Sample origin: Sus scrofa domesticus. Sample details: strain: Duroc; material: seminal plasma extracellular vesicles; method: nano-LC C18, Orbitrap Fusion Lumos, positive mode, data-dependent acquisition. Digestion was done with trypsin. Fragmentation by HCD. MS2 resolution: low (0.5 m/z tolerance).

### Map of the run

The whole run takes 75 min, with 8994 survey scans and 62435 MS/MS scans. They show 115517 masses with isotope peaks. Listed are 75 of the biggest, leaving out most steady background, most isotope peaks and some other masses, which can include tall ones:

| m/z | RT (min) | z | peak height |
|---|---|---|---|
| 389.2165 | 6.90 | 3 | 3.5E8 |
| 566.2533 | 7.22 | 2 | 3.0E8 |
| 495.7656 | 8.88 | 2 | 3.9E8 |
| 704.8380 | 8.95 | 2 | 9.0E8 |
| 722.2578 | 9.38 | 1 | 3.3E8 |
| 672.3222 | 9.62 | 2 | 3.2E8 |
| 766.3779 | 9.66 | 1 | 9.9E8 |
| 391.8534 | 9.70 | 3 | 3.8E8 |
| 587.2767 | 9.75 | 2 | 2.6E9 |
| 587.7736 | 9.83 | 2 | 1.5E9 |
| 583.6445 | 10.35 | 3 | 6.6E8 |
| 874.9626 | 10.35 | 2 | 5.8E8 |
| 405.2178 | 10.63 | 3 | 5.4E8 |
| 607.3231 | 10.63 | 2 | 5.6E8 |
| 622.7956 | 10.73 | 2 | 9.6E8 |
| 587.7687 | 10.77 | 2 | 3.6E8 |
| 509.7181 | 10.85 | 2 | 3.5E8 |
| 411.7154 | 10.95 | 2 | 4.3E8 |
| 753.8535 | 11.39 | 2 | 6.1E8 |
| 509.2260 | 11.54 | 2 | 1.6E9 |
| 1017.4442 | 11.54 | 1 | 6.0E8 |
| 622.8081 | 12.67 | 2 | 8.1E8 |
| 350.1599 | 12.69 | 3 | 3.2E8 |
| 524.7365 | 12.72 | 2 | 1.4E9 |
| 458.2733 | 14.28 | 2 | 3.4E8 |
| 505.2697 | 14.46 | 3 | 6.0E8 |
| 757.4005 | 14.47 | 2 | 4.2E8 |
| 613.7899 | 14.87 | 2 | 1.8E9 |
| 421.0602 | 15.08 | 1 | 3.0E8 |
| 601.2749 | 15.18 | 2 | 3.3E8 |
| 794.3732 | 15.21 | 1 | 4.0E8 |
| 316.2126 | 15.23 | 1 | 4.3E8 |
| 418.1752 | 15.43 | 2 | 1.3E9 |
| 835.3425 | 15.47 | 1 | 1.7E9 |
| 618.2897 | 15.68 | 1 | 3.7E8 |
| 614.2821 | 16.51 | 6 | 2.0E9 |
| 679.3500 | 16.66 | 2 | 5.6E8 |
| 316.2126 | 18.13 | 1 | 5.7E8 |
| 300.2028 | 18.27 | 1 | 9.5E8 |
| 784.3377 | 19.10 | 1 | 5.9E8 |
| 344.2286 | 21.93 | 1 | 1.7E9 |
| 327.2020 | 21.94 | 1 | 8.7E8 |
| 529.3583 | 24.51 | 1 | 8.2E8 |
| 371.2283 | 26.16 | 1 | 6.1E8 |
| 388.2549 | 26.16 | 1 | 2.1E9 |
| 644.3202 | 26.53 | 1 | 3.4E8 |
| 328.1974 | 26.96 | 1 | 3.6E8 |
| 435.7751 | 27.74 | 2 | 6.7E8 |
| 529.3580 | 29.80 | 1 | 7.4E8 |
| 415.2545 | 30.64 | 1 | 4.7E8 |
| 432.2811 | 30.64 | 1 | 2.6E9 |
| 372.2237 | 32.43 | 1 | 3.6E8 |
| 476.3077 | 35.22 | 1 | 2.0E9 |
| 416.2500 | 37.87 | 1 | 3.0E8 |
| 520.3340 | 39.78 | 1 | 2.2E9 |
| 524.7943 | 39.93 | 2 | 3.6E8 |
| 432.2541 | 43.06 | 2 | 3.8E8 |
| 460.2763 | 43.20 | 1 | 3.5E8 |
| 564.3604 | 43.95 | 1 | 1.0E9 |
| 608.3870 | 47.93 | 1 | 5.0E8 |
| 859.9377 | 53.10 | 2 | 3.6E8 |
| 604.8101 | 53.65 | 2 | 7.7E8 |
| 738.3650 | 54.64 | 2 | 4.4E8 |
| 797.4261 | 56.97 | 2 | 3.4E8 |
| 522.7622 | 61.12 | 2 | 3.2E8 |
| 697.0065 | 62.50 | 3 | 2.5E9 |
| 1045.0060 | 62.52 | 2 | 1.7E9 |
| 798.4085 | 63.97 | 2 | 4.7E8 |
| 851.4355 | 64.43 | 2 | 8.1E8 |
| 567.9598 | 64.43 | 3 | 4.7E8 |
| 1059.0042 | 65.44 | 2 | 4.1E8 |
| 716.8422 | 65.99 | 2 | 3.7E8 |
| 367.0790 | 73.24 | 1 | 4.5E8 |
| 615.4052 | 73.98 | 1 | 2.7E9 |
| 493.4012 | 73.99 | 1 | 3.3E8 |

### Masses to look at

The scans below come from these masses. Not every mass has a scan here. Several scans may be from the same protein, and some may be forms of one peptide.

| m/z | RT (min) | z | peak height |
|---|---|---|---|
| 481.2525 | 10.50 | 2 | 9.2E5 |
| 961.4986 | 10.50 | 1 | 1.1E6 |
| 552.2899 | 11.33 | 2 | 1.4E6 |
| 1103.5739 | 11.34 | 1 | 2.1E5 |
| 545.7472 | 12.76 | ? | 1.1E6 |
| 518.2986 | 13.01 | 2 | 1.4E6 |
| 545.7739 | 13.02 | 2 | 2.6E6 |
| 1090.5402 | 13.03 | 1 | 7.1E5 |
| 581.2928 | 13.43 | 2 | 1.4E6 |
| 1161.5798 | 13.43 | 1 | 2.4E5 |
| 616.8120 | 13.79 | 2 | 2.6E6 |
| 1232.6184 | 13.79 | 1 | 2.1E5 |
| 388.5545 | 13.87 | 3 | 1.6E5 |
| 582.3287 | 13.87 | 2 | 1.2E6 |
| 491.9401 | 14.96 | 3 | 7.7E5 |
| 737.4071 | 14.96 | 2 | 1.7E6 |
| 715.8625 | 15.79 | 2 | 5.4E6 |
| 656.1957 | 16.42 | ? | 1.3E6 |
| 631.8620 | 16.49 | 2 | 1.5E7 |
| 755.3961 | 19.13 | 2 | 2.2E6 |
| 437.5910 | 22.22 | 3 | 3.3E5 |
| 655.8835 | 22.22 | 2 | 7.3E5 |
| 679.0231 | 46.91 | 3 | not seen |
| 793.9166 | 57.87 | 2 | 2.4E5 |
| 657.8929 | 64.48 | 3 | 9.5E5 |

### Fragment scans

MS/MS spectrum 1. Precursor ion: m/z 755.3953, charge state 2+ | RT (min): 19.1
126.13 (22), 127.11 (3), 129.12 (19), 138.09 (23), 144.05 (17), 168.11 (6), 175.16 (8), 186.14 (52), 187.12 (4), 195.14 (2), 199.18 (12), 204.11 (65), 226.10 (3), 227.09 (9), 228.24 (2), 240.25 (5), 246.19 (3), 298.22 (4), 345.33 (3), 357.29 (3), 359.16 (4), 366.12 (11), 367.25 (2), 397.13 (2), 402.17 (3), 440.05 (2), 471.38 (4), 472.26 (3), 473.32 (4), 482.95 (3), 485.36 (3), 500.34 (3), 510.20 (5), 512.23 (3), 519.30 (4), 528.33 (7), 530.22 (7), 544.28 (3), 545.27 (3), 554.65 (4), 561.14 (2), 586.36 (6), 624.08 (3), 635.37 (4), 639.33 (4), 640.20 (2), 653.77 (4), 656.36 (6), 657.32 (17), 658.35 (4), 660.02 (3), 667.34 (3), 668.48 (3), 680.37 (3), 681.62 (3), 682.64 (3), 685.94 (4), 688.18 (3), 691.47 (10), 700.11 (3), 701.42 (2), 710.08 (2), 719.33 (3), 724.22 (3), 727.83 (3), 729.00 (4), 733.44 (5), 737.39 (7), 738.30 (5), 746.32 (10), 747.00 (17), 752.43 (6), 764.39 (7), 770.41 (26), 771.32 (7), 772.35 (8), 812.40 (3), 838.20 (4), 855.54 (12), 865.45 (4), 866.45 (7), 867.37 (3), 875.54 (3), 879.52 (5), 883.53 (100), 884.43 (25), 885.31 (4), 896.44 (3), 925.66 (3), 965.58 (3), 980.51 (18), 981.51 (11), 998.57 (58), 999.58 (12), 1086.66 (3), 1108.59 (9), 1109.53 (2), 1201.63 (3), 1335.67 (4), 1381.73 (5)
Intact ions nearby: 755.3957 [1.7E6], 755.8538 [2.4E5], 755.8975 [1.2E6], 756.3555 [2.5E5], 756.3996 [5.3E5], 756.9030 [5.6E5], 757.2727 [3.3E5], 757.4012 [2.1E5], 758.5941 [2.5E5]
Ion assignments: 175.16 -> y1; 246.19 -> y2; 359.16 -> y3; 635.37 -> y5; 764.39 -> y6; 879.52 -> y7; 980.51 -> y8; 1108.59 -> y9; 1381.73 -> y12; 691.47 -> y12^2; 186.14 -> b2; 402.17 -> b4; 530.22 -> b5; 746.32 -> b7; 875.54 -> b8; 1335.67 -> b12; 168.11 -> b2-H2O; 512.23 -> b5-H2O; 981.51 -> y8 M+1; 1109.53 -> y9 M+1
Candidates, best first:
#1 KGSEKTDEYLLAR (prob. 90%)

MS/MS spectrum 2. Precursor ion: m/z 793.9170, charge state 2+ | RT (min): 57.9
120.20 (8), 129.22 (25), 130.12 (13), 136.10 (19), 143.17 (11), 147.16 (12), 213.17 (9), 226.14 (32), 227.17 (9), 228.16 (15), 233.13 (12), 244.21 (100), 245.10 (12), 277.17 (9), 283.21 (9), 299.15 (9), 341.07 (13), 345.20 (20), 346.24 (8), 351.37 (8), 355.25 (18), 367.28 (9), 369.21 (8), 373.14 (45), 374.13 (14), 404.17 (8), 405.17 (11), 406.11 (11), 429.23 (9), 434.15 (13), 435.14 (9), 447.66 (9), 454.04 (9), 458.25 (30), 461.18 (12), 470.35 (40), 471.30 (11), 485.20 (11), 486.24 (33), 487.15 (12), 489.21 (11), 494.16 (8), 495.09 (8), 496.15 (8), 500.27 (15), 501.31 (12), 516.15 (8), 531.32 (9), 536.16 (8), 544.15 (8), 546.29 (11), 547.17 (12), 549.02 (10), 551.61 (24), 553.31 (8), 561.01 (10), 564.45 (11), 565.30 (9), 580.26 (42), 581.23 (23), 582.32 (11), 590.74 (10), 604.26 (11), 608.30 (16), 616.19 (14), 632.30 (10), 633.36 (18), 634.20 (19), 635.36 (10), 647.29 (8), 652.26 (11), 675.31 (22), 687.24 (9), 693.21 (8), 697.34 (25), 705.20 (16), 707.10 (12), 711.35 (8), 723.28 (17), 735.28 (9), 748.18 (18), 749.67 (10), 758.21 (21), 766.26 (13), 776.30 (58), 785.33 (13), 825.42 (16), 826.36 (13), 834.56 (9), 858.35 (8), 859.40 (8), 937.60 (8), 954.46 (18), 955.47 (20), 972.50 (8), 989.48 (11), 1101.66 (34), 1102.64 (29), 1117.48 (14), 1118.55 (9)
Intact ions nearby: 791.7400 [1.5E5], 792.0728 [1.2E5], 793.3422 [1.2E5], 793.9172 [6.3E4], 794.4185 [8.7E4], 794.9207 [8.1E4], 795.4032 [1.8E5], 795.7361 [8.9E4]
Ion assignments: 147.16 -> y1; 244.21 -> y2; 470.35 -> y4; 697.34 -> y6; 825.42 -> y7; 954.46 -> y8; 1101.66 -> y9; 226.14 -> b2; 486.24 -> b4; 633.36 -> b5; 989.48 -> b8; 972.50 -> b8-NH3; 345.20 -> a3; 458.25 -> a4; 355.25 -> y3-H2O or b3-H2O; 373.14 -> b3 or y3; 120.20 -> F immonium; 471.30 -> y4 M+1; 487.15 -> b4 M+1; 1102.64 -> y9 M+1
Candidates, best first:
#1 [-17.0265]-QNFIFEKVQPEPK (prob. 99%)

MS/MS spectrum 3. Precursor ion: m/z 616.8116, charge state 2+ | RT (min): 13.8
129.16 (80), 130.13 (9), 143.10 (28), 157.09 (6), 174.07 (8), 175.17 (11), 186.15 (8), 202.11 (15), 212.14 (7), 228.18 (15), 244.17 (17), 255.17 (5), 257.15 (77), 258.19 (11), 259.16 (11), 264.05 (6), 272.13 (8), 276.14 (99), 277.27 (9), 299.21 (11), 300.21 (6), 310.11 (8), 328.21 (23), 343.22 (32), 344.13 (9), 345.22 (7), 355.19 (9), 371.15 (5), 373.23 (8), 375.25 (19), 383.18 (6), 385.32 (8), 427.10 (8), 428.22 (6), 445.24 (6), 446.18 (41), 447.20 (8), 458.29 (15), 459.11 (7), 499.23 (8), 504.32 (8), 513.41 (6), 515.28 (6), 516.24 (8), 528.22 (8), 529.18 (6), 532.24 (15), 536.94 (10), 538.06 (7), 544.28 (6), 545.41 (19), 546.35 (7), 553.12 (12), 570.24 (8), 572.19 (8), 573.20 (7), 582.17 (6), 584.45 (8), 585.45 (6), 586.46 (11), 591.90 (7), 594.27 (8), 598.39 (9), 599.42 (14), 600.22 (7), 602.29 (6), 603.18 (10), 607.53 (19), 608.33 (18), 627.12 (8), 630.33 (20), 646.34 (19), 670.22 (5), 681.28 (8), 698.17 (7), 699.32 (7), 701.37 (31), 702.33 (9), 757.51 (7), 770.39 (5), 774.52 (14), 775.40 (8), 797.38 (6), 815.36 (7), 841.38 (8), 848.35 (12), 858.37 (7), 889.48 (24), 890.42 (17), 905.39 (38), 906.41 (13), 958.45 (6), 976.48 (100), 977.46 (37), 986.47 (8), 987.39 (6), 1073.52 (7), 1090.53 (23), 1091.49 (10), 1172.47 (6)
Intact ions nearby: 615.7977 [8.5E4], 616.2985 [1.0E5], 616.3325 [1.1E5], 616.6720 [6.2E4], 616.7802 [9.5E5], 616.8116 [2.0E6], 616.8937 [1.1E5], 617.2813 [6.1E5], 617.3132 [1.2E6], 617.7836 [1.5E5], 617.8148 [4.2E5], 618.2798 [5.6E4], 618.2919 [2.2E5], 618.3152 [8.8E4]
Ion assignments: 276.14 -> y2; 375.25 -> y3; 446.18 -> y4; 545.41 -> y5; 646.34 -> y6; 774.52 -> y7; 889.48 -> y8; 445.24 -> y8^2; 976.48 -> y9; 1090.53 -> y10; 143.10 -> b2; 257.15 -> b3; 344.13 -> b4; 858.37 -> b9; 259.16 -> y2-NH3; 528.22 -> y5-NH3; 958.45 -> y9-H2O; 1073.52 -> y10-NH3; 570.24 -> b6-NH3; 670.22 -> b7-H2O; 770.39 -> b8-NH3; 841.38 -> b9-NH3; 447.20 -> y4 M+1; 546.35 -> y5 M+1; 775.40 -> y7 M+1; 890.42 -> y8 M+1; 977.46 -> y9 M+1; 1091.49 -> y10 M+1
Candidates, best first:
#1 AANSDQTVAVKE (prob. 99%)

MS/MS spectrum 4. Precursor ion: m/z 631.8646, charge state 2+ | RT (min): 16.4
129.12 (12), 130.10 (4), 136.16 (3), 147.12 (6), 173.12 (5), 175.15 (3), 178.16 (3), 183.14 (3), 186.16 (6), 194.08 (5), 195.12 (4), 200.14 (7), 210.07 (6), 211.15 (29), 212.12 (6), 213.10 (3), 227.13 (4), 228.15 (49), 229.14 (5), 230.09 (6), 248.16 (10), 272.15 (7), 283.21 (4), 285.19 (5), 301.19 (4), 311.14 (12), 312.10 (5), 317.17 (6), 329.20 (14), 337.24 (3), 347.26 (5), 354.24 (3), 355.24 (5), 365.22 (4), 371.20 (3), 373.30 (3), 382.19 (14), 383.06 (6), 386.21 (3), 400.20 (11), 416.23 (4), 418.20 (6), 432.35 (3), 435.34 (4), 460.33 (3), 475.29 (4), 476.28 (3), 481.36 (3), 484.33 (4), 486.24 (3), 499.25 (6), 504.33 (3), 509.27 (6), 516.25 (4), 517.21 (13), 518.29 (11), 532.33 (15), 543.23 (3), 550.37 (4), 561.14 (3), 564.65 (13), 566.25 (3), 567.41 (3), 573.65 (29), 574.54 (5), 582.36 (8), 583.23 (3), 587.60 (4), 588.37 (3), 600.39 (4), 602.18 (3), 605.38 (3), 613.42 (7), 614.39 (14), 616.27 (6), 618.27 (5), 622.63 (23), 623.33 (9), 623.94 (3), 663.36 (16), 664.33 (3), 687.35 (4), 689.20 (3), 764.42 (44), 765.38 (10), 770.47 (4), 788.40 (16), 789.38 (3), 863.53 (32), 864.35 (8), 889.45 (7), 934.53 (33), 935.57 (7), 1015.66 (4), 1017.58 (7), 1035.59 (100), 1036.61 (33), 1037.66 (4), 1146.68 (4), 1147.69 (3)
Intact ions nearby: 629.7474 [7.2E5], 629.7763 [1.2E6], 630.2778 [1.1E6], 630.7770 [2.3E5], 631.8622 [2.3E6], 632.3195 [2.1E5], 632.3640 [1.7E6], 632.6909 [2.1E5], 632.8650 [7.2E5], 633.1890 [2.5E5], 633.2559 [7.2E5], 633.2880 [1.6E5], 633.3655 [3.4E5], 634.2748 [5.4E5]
Ion assignments: 147.12 -> y1; 248.16 -> y2; 347.26 -> y3; 532.33 -> y5; 663.36 -> y6; 764.42 -> y7; 863.53 -> y8; 934.53 -> y9; 1035.59 -> y10; 228.15 -> b2; 329.20 -> b3; 400.20 -> b4; 499.25 -> b5; 600.39 -> b6; 1015.66 -> b10; 129.12 -> y1-H2O; 386.21 -> y4-H2O; 1017.58 -> y10-H2O; 210.07 -> b2-H2O; 211.15 -> b2-NH3; 311.14 -> b3-H2O; 382.19 -> b4-H2O; 481.36 -> b5-H2O; 200.14 -> a2; 301.19 -> a3; 582.36 -> b6-H2O or y11^2; 622.63 -> p-H2O^2; 664.33 -> y6 M+1; 765.38 -> y7 M+1; 864.35 -> y8 M+1; 935.57 -> y9 M+1; 1036.61 -> y10 M+1
Candidates, best first:
#1 VQTAVTMKGVTK (prob. 99%)

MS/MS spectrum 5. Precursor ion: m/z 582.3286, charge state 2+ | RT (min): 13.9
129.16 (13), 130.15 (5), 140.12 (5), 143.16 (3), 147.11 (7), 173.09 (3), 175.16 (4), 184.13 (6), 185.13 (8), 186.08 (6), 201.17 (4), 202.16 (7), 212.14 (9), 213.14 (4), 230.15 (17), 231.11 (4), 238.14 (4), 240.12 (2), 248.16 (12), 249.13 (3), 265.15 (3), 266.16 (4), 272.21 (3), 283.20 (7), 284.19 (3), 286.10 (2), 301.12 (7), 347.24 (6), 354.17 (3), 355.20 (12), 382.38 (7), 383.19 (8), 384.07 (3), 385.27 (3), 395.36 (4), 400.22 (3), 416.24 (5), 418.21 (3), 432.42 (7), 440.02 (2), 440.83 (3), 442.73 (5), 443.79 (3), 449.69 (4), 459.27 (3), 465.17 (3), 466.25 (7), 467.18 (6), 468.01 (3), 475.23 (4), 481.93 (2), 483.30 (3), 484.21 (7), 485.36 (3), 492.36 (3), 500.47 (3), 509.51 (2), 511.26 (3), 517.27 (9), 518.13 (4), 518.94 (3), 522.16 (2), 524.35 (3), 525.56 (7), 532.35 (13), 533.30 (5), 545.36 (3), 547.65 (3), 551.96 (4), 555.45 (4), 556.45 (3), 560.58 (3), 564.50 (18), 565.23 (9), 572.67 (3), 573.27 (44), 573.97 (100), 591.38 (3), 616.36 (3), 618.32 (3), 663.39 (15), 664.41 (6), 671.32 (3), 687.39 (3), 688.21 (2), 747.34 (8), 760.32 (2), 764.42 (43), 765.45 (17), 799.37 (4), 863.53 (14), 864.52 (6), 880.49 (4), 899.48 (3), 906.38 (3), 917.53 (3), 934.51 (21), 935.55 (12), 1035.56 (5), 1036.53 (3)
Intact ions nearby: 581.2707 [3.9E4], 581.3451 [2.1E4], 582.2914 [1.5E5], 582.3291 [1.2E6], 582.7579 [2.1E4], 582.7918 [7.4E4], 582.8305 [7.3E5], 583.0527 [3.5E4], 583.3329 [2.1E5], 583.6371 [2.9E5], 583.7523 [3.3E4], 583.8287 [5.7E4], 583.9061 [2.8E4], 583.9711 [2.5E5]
Compared with scan 4, the neutral mass is about 99.07 Da lighter. Recurring here: scan 4's y2, y3, y5, y6, y7, y8, y9 and y10. Shifted by that mass: that scan's b3 to 230.15 (b2 here), b4 to 301.12 (b3 here), b5 to 400.22 (b4 here).
Ion assignments: 147.11 -> y1; 248.16 -> y2; 347.24 -> y3; 532.35 -> y5; 663.39 -> y6; 764.42 -> y7; 863.53 -> y8; 934.51 -> y9; 1035.56 -> y10; 230.15 -> b2; 301.12 -> b3; 400.22 -> b4; 760.32 -> b7; 129.16 -> y1-H2O; 917.53 -> y9-NH3; 212.14 -> b2-H2O; 283.20 -> b3-H2O; 383.19 -> b4-NH3; 483.30 -> b5-H2O; 484.21 -> b5-NH3; 799.37 -> b8-H2O; 899.48 -> b9-NH3; 202.16 -> a2; 573.27 -> p-H2O^2; 384.07 -> b4-NH3 M+1; 485.36 -> b5-NH3 M+1; 533.30 -> y5 M+1; 664.41 -> y6 M+1; 765.45 -> y7 M+1; 864.52 -> y8 M+1; 935.55 -> y9 M+1; 1036.53 -> y10 M+1
Candidates, best first:
#1 QTAVTMKGVTK (prob. 98%)

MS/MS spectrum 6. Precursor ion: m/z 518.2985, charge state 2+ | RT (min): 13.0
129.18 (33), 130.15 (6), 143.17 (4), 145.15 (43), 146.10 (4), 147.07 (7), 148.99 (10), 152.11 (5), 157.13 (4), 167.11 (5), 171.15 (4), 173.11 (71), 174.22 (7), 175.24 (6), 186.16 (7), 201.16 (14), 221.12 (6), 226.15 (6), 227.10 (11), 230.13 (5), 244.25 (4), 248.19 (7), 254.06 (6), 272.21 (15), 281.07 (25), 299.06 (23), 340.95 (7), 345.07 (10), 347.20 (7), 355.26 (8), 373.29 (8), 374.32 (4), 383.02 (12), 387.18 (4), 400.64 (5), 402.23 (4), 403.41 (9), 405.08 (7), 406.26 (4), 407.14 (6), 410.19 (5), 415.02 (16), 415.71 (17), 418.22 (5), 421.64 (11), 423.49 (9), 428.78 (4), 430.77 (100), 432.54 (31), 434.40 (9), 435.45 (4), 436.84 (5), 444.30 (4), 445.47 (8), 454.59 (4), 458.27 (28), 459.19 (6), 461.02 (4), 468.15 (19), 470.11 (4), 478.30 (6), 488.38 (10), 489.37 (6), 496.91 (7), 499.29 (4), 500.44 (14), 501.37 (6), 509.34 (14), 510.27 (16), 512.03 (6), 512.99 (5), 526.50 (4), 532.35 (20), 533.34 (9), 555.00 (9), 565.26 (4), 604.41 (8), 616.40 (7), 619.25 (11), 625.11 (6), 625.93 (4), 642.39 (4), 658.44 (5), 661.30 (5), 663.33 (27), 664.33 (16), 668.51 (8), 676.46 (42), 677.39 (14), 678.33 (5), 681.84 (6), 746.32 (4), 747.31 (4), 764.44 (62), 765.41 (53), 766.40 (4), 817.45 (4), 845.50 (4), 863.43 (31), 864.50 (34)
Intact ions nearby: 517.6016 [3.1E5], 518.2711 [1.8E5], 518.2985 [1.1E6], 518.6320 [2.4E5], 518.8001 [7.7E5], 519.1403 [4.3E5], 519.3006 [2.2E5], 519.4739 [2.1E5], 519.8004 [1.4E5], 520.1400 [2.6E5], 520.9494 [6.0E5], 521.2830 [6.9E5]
Against scan 5, this peptide measures about 128.06 Da lighter. The peaks in common include scan 5's y1, y2, y3, y5, y6, y7 and y8. Shifted by that mass: scan 5's b3 to 173.11 (b2 here), b4 to 272.21 (b3 here).
Ion assignments: 147.07 -> y1; 248.19 -> y2; 347.20 -> y3; 532.35 -> y5; 663.33 -> y6; 764.44 -> y7; 383.02 -> y7^2; 863.43 -> y8; 432.54 -> y8^2; 173.11 -> b2; 272.21 -> b3; 373.29 -> b4; 445.47 -> b9^2; 129.18 -> y1-H2O; 230.13 -> y2-H2O; 845.50 -> y8-H2O; 254.06 -> b3-H2O; 355.26 -> b4-H2O; 145.15 -> a2; 244.25 -> a3; 509.34 -> p-H2O^2; 533.34 -> y5 M+1
Candidates, best first:
#1 TAVTMKGVTK (prob. 99%)

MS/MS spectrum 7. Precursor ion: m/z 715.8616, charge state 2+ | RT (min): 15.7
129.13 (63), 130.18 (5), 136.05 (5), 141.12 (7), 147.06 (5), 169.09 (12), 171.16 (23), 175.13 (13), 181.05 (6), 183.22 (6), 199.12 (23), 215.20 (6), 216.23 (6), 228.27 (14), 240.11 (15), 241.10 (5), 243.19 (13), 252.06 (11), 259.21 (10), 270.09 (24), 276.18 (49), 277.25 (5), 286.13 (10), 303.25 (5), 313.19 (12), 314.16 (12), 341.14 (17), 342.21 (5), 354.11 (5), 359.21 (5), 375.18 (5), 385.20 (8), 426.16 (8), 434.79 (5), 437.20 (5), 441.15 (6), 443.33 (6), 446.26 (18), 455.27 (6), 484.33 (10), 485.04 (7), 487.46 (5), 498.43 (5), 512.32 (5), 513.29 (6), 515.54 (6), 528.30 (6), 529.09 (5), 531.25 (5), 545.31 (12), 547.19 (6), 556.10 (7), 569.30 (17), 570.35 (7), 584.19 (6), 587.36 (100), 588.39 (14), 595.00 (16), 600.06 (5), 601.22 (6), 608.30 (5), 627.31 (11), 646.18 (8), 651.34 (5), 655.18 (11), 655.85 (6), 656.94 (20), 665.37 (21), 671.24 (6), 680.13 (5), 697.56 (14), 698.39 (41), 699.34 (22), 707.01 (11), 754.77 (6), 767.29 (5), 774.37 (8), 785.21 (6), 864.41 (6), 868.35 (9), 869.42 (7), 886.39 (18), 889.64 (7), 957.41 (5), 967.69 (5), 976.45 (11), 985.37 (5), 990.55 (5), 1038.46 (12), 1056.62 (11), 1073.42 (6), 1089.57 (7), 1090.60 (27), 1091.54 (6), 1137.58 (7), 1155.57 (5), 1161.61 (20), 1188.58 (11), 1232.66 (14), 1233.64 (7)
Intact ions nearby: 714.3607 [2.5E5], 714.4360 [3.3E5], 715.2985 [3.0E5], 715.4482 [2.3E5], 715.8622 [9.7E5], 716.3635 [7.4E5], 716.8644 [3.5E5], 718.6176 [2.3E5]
Against scan 3, this peptide measures about 198.10 Da heavier. Shared peaks include that scan's y2, y3, y4, y5, y7, y9 and y10. Moved by the same mass: scan 3's b2 to 341.14 (b4 here), b3 to 455.27 (b5 here), b9 to 1056.62 (b11 here).
Ion assignments: 276.18 -> y2; 375.18 -> y3; 446.26 -> y4; 545.31 -> y5; 774.37 -> y7; 976.45 -> y9; 1090.60 -> y10; 1161.61 -> y11; 1232.66 -> y12; 665.37 -> y13^2; 199.12 -> b2; 270.09 -> b3; 341.14 -> b4; 455.27 -> b5; 886.39 -> b9; 985.37 -> b10; 1056.62 -> b11; 1155.57 -> b12; 259.21 -> y2-NH3; 528.30 -> y5-NH3; 181.05 -> b2-H2O; 252.06 -> b3-H2O; 437.20 -> b5-H2O; 767.29 -> b8-H2O; 868.35 -> b9-H2O; 1038.46 -> b11-H2O; 1137.58 -> b12-H2O; 171.16 -> a2; 313.19 -> a4; 707.01 -> p-H2O^2; 1091.54 -> y10 M+1; 1233.64 -> y12 M+1
Candidates, best first:
#1 TPAANSDQTVAVKE (prob. 99%)

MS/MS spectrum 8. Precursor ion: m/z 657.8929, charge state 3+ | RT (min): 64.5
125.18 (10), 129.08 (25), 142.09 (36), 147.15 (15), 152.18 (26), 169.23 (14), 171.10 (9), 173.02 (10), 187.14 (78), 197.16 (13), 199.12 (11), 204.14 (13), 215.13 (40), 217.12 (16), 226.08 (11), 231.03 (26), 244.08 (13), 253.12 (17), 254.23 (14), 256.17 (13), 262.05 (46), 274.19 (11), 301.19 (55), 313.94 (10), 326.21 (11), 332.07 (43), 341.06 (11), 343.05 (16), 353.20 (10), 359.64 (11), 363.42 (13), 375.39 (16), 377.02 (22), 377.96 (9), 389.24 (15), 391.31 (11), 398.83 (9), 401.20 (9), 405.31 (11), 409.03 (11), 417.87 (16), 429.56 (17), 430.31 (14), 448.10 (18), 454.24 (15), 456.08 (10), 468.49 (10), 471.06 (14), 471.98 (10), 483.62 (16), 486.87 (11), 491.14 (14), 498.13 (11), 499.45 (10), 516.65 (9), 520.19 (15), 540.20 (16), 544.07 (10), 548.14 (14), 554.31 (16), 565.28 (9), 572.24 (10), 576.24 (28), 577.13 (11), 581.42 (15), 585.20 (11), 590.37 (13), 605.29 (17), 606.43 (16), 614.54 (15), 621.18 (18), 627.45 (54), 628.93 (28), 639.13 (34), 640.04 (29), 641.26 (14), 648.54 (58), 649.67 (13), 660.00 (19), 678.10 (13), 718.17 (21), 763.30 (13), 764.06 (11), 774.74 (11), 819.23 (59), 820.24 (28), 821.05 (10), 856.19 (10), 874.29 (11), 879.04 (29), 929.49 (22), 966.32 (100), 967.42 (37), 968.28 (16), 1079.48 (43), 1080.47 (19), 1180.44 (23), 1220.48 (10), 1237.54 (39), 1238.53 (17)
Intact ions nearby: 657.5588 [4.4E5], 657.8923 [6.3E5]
Ion assignments: no ion series assigned
Candidates, best first: no reliable match

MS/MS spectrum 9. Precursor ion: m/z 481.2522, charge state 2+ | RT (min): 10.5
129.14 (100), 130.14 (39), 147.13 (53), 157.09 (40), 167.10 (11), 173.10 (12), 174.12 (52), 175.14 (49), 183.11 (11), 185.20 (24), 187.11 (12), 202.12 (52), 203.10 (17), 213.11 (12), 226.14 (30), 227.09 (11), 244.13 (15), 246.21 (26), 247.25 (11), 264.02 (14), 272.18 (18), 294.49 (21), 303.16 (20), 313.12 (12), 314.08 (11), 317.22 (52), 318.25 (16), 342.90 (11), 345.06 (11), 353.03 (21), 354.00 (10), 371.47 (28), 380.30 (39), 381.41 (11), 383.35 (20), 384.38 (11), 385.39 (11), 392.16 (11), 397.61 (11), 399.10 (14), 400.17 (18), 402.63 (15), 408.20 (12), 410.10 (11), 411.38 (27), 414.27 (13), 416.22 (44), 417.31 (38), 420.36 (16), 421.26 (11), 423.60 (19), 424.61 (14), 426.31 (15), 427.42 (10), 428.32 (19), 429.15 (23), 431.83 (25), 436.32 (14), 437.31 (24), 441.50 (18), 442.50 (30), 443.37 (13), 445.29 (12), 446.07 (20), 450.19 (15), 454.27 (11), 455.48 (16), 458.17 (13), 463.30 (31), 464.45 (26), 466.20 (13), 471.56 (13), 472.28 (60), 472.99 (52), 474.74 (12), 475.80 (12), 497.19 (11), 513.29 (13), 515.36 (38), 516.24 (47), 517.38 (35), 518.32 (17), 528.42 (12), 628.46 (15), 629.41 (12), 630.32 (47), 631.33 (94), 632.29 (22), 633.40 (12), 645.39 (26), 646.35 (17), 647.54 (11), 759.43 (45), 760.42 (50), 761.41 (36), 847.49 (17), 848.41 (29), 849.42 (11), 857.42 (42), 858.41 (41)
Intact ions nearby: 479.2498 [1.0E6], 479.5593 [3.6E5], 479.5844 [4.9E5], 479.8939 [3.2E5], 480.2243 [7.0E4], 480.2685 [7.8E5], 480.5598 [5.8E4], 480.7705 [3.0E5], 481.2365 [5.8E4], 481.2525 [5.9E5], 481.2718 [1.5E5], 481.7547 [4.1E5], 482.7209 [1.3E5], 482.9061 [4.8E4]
Ion assignments: 147.13 -> y1; 246.21 -> y2; 317.22 -> y3; 416.22 -> y4; 517.38 -> y5; 645.39 -> y6; 760.42 -> y7; 847.49 -> y8; 202.12 -> b2; 129.14 -> y1-H2O; 174.12 -> a2; 472.28 -> p-H2O^2
Candidates, best first:
#1 NSDQTVAVK (prob. 99%)

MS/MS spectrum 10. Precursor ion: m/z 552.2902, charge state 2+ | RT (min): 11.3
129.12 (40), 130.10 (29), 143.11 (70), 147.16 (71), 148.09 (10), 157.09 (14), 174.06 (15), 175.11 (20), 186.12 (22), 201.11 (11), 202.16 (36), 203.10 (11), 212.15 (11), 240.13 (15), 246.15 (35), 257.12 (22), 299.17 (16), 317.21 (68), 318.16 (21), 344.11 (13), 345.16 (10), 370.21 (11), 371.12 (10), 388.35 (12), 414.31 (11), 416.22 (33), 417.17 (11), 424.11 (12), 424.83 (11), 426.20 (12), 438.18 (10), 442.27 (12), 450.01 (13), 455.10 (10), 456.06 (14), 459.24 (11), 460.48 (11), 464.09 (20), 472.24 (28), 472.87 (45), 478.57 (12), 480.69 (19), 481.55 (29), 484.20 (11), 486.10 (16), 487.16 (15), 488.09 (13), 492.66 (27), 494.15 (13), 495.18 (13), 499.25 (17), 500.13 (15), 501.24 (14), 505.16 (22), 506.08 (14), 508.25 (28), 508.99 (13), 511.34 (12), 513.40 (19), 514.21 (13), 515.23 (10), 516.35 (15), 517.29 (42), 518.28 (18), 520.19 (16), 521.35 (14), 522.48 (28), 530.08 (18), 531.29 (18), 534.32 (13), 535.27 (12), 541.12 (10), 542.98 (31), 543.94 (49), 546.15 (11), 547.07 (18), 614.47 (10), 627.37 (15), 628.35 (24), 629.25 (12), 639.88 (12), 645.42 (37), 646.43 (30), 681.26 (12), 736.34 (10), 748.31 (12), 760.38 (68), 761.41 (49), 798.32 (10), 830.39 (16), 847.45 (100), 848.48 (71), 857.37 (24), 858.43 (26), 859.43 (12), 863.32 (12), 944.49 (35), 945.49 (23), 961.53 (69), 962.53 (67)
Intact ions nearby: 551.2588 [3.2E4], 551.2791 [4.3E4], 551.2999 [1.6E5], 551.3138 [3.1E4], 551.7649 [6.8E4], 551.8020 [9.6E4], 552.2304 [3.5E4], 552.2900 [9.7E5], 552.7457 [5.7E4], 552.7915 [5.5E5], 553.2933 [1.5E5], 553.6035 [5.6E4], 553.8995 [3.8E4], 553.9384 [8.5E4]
Compared with scan 3, the neutral mass is about 129.04 Da lighter. The peaks in common include scan 3's b2, b3, b4 and b9. Shifted by that mass: scan 3's y2 to 147.16 (y1 here), y3 to 246.15 (y2 here), y4 to 317.21 (y3 here), y5 to 416.22 (y4 here), y6 to 517.29 (y5 here).
Ion assignments: 147.16 -> y1; 246.15 -> y2; 317.21 -> y3; 416.22 -> y4; 517.29 -> y5; 645.42 -> y6; 760.38 -> y7; 847.45 -> y8; 961.53 -> y9; 143.11 -> b2; 257.12 -> b3; 344.11 -> b4; 459.24 -> b5; 858.43 -> b9; 129.12 -> y1-H2O; 299.17 -> y3-H2O; 627.37 -> y6-H2O; 628.35 -> y6-NH3; 240.13 -> b3-NH3; 830.39 -> y8-NH3 or a9; 542.98 -> p-H2O^2; 417.17 -> y4 M+1; 518.28 -> y5 M+1; 629.25 -> y6-NH3 M+1; 859.43 -> b9 M+1
Candidates, best first:
#1 AANSDQTVAVK (prob. 99%)

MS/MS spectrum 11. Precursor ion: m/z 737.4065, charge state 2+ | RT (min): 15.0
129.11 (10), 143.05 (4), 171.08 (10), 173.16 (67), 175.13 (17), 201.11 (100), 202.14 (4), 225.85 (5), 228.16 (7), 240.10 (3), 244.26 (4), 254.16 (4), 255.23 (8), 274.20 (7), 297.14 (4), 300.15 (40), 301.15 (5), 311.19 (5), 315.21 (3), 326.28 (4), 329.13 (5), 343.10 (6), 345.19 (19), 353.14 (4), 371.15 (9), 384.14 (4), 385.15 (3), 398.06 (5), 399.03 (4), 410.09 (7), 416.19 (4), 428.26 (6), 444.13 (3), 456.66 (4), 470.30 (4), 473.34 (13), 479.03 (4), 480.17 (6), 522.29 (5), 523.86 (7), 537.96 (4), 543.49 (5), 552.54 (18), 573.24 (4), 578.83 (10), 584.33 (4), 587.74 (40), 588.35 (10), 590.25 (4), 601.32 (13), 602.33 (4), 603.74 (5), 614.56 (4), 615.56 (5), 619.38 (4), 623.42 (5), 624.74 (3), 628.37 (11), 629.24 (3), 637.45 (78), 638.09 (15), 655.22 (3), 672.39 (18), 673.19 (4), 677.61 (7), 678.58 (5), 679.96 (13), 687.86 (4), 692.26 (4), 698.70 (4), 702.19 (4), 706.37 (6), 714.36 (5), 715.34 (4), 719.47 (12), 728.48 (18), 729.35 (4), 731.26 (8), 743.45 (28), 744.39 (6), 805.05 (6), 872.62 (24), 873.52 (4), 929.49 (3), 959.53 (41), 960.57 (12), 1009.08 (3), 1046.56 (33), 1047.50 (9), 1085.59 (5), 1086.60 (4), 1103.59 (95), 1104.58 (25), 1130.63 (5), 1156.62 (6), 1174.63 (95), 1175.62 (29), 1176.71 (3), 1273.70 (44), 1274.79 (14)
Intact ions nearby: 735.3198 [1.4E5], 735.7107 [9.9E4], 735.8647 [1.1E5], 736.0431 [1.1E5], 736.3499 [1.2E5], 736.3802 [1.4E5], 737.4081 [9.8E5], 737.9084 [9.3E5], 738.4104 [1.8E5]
Ion assignments: 175.13 -> y1; 274.20 -> y2; 345.19 -> y3; 473.34 -> y4; 601.32 -> y5; 672.39 -> y6; 743.45 -> y7; 872.62 -> y8; 959.53 -> y9; 1046.56 -> y10; 1103.59 -> y11; 552.54 -> y11^2; 1174.63 -> y12; 587.74 -> y12^2; 1273.70 -> y13; 637.45 -> y13^2; 201.11 -> b2; 300.15 -> b3; 371.15 -> b4; 428.26 -> b5; 602.33 -> b7; 731.26 -> b8; 1085.59 -> y11-H2O; 1156.62 -> y12-H2O; 578.83 -> y12-H2O^2; 628.37 -> y13-H2O^2; 353.14 -> b4-H2O; 173.16 -> a2; 728.48 -> p-H2O^2; 673.19 -> y6 M+1; 744.39 -> y7 M+1; 960.57 -> y9 M+1; 1047.50 -> y10 M+1; 1104.58 -> y11 M+1; 1175.62 -> y12 M+1; 1274.79 -> y13 M+1
Candidates, best first:
#1 TVVAGSSEAAQKAVR (prob. 99%)

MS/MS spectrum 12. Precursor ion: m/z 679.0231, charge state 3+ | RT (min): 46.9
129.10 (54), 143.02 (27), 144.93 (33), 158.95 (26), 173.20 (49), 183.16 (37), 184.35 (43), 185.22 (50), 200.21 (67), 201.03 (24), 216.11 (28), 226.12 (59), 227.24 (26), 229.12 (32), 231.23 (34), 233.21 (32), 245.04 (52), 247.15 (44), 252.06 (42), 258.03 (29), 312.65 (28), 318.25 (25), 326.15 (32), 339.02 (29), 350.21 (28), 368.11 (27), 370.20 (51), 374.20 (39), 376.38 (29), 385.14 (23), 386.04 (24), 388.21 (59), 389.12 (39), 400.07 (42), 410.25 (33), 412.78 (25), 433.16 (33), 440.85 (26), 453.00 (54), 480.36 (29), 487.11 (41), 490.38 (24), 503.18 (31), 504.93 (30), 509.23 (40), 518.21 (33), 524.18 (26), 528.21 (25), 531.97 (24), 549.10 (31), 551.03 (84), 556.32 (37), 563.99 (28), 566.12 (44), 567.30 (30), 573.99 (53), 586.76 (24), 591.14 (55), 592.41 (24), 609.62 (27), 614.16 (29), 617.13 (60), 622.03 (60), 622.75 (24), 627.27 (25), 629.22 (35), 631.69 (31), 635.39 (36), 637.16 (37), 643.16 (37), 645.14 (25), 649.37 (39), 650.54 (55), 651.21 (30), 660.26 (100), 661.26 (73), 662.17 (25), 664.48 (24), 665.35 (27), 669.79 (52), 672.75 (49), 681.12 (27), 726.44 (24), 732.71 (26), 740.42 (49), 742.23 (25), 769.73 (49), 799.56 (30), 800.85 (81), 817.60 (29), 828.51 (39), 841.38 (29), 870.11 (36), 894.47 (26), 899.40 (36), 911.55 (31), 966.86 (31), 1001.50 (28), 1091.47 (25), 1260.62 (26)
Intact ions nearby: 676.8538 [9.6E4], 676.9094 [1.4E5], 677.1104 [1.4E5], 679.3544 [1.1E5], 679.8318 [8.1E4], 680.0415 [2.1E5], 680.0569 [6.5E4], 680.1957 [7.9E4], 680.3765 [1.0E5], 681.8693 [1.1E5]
Ion assignments: no ion series assigned
Candidates, best first: no confident match

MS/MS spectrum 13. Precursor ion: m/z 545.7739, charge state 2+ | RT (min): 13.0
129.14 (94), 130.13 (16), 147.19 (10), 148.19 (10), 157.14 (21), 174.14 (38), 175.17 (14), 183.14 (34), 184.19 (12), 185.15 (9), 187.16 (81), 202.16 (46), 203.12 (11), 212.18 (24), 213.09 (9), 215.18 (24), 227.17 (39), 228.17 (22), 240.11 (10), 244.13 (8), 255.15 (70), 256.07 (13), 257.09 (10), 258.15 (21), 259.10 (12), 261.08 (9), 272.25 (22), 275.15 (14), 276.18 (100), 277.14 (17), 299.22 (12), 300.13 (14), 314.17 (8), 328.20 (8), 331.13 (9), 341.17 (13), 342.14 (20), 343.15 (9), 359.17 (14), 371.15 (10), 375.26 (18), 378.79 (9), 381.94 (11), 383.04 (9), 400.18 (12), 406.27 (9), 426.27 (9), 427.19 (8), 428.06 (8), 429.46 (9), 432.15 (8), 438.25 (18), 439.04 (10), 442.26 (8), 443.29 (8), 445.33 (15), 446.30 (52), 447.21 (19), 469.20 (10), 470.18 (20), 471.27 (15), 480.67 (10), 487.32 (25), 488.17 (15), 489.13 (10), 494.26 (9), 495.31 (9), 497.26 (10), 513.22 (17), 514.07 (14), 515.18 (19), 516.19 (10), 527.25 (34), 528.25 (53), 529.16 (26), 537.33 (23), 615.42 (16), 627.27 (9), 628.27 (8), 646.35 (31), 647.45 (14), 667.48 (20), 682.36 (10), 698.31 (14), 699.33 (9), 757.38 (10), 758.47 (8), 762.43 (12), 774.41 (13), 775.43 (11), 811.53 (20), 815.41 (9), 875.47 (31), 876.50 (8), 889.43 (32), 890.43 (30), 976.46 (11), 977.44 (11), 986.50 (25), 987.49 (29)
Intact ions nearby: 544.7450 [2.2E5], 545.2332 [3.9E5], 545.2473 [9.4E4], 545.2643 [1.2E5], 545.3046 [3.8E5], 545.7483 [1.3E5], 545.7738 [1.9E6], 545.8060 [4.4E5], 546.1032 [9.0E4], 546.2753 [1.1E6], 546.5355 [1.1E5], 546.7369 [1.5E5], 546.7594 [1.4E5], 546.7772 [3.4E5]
Against scan 9, the neutral mass is about 129.04 Da heavier. The peaks in common include scan 9's b2. Shifted by that mass: that scan's y1 to 276.18 (y2 here), y2 to 375.26 (y3 here), y3 to 446.30 (y4 here), y5 to 646.35 (y6 here), y6 to 774.41 (y7 here).
Ion assignments: 148.19 -> y1; 276.18 -> y2; 375.26 -> y3; 446.30 -> y4; 646.35 -> y6; 774.41 -> y7; 889.43 -> y8; 976.46 -> y9; 202.16 -> b2; 815.41 -> b8; 258.15 -> y2-H2O; 757.38 -> y7-NH3; 299.22 -> b3-H2O; 300.13 -> b3-NH3; 528.25 -> b5-H2O; 627.27 -> b6-H2O; 698.31 -> b7-H2O; 174.14 -> a2; 445.33 -> b4 or y8^2; 447.21 -> y4 M+1; 647.45 -> y6 M+1
Candidates, best first:
#1 NSDQTVAVKE (prob. 99%)

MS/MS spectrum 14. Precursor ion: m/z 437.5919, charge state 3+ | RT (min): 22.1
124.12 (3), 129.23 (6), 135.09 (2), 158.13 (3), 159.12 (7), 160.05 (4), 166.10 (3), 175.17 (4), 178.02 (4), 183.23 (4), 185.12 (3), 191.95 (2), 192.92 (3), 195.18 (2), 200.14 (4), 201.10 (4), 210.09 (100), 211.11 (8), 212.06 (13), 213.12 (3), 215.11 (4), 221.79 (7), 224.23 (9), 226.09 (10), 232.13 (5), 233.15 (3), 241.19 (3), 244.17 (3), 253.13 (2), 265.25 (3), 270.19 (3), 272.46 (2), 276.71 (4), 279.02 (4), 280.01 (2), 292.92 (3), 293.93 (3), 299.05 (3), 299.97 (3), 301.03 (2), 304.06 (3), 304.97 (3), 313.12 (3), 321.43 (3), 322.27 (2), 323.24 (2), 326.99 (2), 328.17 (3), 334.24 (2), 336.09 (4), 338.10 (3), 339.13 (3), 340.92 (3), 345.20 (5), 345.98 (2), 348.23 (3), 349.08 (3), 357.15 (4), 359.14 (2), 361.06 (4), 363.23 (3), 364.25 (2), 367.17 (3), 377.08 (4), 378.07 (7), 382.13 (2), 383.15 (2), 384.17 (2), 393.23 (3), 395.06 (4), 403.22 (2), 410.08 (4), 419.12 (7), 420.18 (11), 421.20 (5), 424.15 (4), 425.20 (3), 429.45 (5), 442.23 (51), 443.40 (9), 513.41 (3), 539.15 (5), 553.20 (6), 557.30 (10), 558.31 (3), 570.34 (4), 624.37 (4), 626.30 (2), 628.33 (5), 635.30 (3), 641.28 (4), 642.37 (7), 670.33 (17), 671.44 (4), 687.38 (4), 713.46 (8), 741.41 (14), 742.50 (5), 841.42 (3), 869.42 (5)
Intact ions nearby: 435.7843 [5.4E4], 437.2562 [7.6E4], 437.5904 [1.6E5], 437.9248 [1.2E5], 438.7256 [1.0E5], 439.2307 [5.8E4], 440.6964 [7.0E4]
Ion assignments: 175.17 -> y1; 232.13 -> y2; 345.20 -> y3; 442.23 -> y4; 570.34 -> y5; 641.28 -> y6; 270.19 -> b2; 557.30 -> b5; 670.33 -> b6; 741.41 -> b7; 869.42 -> b8; 713.46 -> a7; 443.40 -> y4 M+1; 558.31 -> b5 M+1; 671.44 -> b6 M+1; 742.50 -> b7 M+1
Candidates, best first:
#1 IREGTLAQPLGR (prob. 99%)

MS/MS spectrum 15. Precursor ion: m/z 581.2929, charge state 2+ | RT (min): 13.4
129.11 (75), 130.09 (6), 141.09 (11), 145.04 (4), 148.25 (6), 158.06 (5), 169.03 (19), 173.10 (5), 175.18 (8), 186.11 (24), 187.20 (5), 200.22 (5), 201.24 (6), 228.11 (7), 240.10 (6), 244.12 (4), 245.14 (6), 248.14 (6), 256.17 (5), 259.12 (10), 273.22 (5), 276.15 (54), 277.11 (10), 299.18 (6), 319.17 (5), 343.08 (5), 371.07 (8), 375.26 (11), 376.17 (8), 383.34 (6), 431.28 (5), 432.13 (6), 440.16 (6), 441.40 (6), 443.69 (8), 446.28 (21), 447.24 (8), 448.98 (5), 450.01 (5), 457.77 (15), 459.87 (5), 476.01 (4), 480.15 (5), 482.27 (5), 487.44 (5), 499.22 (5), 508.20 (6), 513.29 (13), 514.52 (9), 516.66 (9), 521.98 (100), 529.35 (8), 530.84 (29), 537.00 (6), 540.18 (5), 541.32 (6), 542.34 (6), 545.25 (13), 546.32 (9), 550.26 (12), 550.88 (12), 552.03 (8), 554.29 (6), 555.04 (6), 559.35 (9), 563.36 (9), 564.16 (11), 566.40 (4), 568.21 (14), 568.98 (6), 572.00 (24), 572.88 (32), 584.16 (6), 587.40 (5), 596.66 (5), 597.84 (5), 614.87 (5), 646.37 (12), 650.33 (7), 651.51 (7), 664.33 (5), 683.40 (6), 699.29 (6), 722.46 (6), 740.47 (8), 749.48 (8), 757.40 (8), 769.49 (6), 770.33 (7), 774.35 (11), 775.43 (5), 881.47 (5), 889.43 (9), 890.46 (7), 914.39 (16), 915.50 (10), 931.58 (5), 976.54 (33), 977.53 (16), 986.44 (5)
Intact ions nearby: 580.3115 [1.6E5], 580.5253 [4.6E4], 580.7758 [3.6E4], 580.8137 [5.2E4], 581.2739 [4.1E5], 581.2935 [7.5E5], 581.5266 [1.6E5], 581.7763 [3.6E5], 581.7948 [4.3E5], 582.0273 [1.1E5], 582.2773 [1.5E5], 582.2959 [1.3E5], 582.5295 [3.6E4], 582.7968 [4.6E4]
Against scan 3, this peptide measures about 71.04 Da lighter. The peaks in common include that scan's y2, y3, y4, y5, y6, y7, y8 and y9. Shifted by that mass: scan 3's b3 to 186.11 (b2 here).
Ion assignments: 276.15 -> y2; 375.26 -> y3; 446.28 -> y4; 545.25 -> y5; 646.37 -> y6; 774.35 -> y7; 889.43 -> y8; 976.54 -> y9; 186.11 -> b2; 259.12 -> y2-NH3; 757.40 -> y7-NH3; 169.03 -> b2-NH3; 256.17 -> b3-NH3; 371.07 -> b4-NH3; 499.22 -> b5-NH3; 699.29 -> b7-NH3; 770.33 -> b8-NH3; 158.06 -> a2; 245.14 -> a3; 447.24 -> y4 M+1; 775.43 -> y7 M+1; 890.46 -> y8 M+1; 977.53 -> y9 M+1
Candidates, best first:
#1 ANSDQTVAVKE (prob. 99%)

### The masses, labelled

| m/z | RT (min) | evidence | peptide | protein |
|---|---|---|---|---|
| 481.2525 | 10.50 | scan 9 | NSDQTVAVK | BASP1 |
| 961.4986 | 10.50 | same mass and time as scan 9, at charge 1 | NSDQTVAVK | BASP1 |
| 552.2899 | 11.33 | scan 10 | AANSDQTVAVK | BASP1 |
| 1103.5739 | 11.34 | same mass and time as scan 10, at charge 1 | AANSDQTVAVK | BASP1 |
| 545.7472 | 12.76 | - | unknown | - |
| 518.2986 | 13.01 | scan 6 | TAVTMKGVTK | CHMP1A |
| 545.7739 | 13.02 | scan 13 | NSDQTVAVKE | BASP1 |
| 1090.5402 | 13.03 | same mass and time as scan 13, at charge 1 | NSDQTVAVKE | BASP1 |
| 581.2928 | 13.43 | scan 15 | ANSDQTVAVKE | BASP1 |
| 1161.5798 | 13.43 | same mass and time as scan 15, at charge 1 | ANSDQTVAVKE | BASP1 |
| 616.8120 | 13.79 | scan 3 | AANSDQTVAVKE | BASP1 |
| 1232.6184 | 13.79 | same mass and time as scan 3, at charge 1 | AANSDQTVAVKE | BASP1 |
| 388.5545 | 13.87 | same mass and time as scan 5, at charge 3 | QTAVTMKGVTK | CHMP1A |
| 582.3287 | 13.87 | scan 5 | QTAVTMKGVTK | CHMP1A |
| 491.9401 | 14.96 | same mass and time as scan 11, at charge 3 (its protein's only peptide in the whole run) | TVVAGSSEAAQKAVR | DDAH2 (rests on one peptide) |
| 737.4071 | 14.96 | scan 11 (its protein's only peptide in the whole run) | TVVAGSSEAAQKAVR | DDAH2 (rests on one peptide) |
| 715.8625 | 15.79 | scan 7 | TPAANSDQTVAVKE | BASP1 |
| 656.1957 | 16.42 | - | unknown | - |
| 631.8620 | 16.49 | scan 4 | VQTAVTMKGVTK | CHMP1A |
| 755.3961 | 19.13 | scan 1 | KGSEKTDEYLLAR | DAB2 |
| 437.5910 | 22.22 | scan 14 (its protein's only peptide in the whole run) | IREGTLAQPLGR | BCAT2 (rests on one peptide) |
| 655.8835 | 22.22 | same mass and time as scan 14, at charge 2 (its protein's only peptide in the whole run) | IREGTLAQPLGR | BCAT2 (rests on one peptide) |
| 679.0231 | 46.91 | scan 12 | unknown | - |
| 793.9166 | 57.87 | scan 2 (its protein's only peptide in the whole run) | [-17.0265]-QNFIFEKVQPEPK | GLB1L2 (rests on one peptide) |
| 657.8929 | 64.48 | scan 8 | unknown | - |

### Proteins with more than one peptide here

- Scans 3, 7, 9, 10, 13 and 15: 6 peptides of Brain abundant membrane attached signal protein 1 (BASP1, A0A4X1TM42). These scans cover residues 215-228 of its 228 residues.
- Scans 4, 5 and 6: 3 peptides of Charged multivesicular body protein 1A (CHMP1A, A0A4X1TD22). These scans cover residues 76-87 of its 196 residues.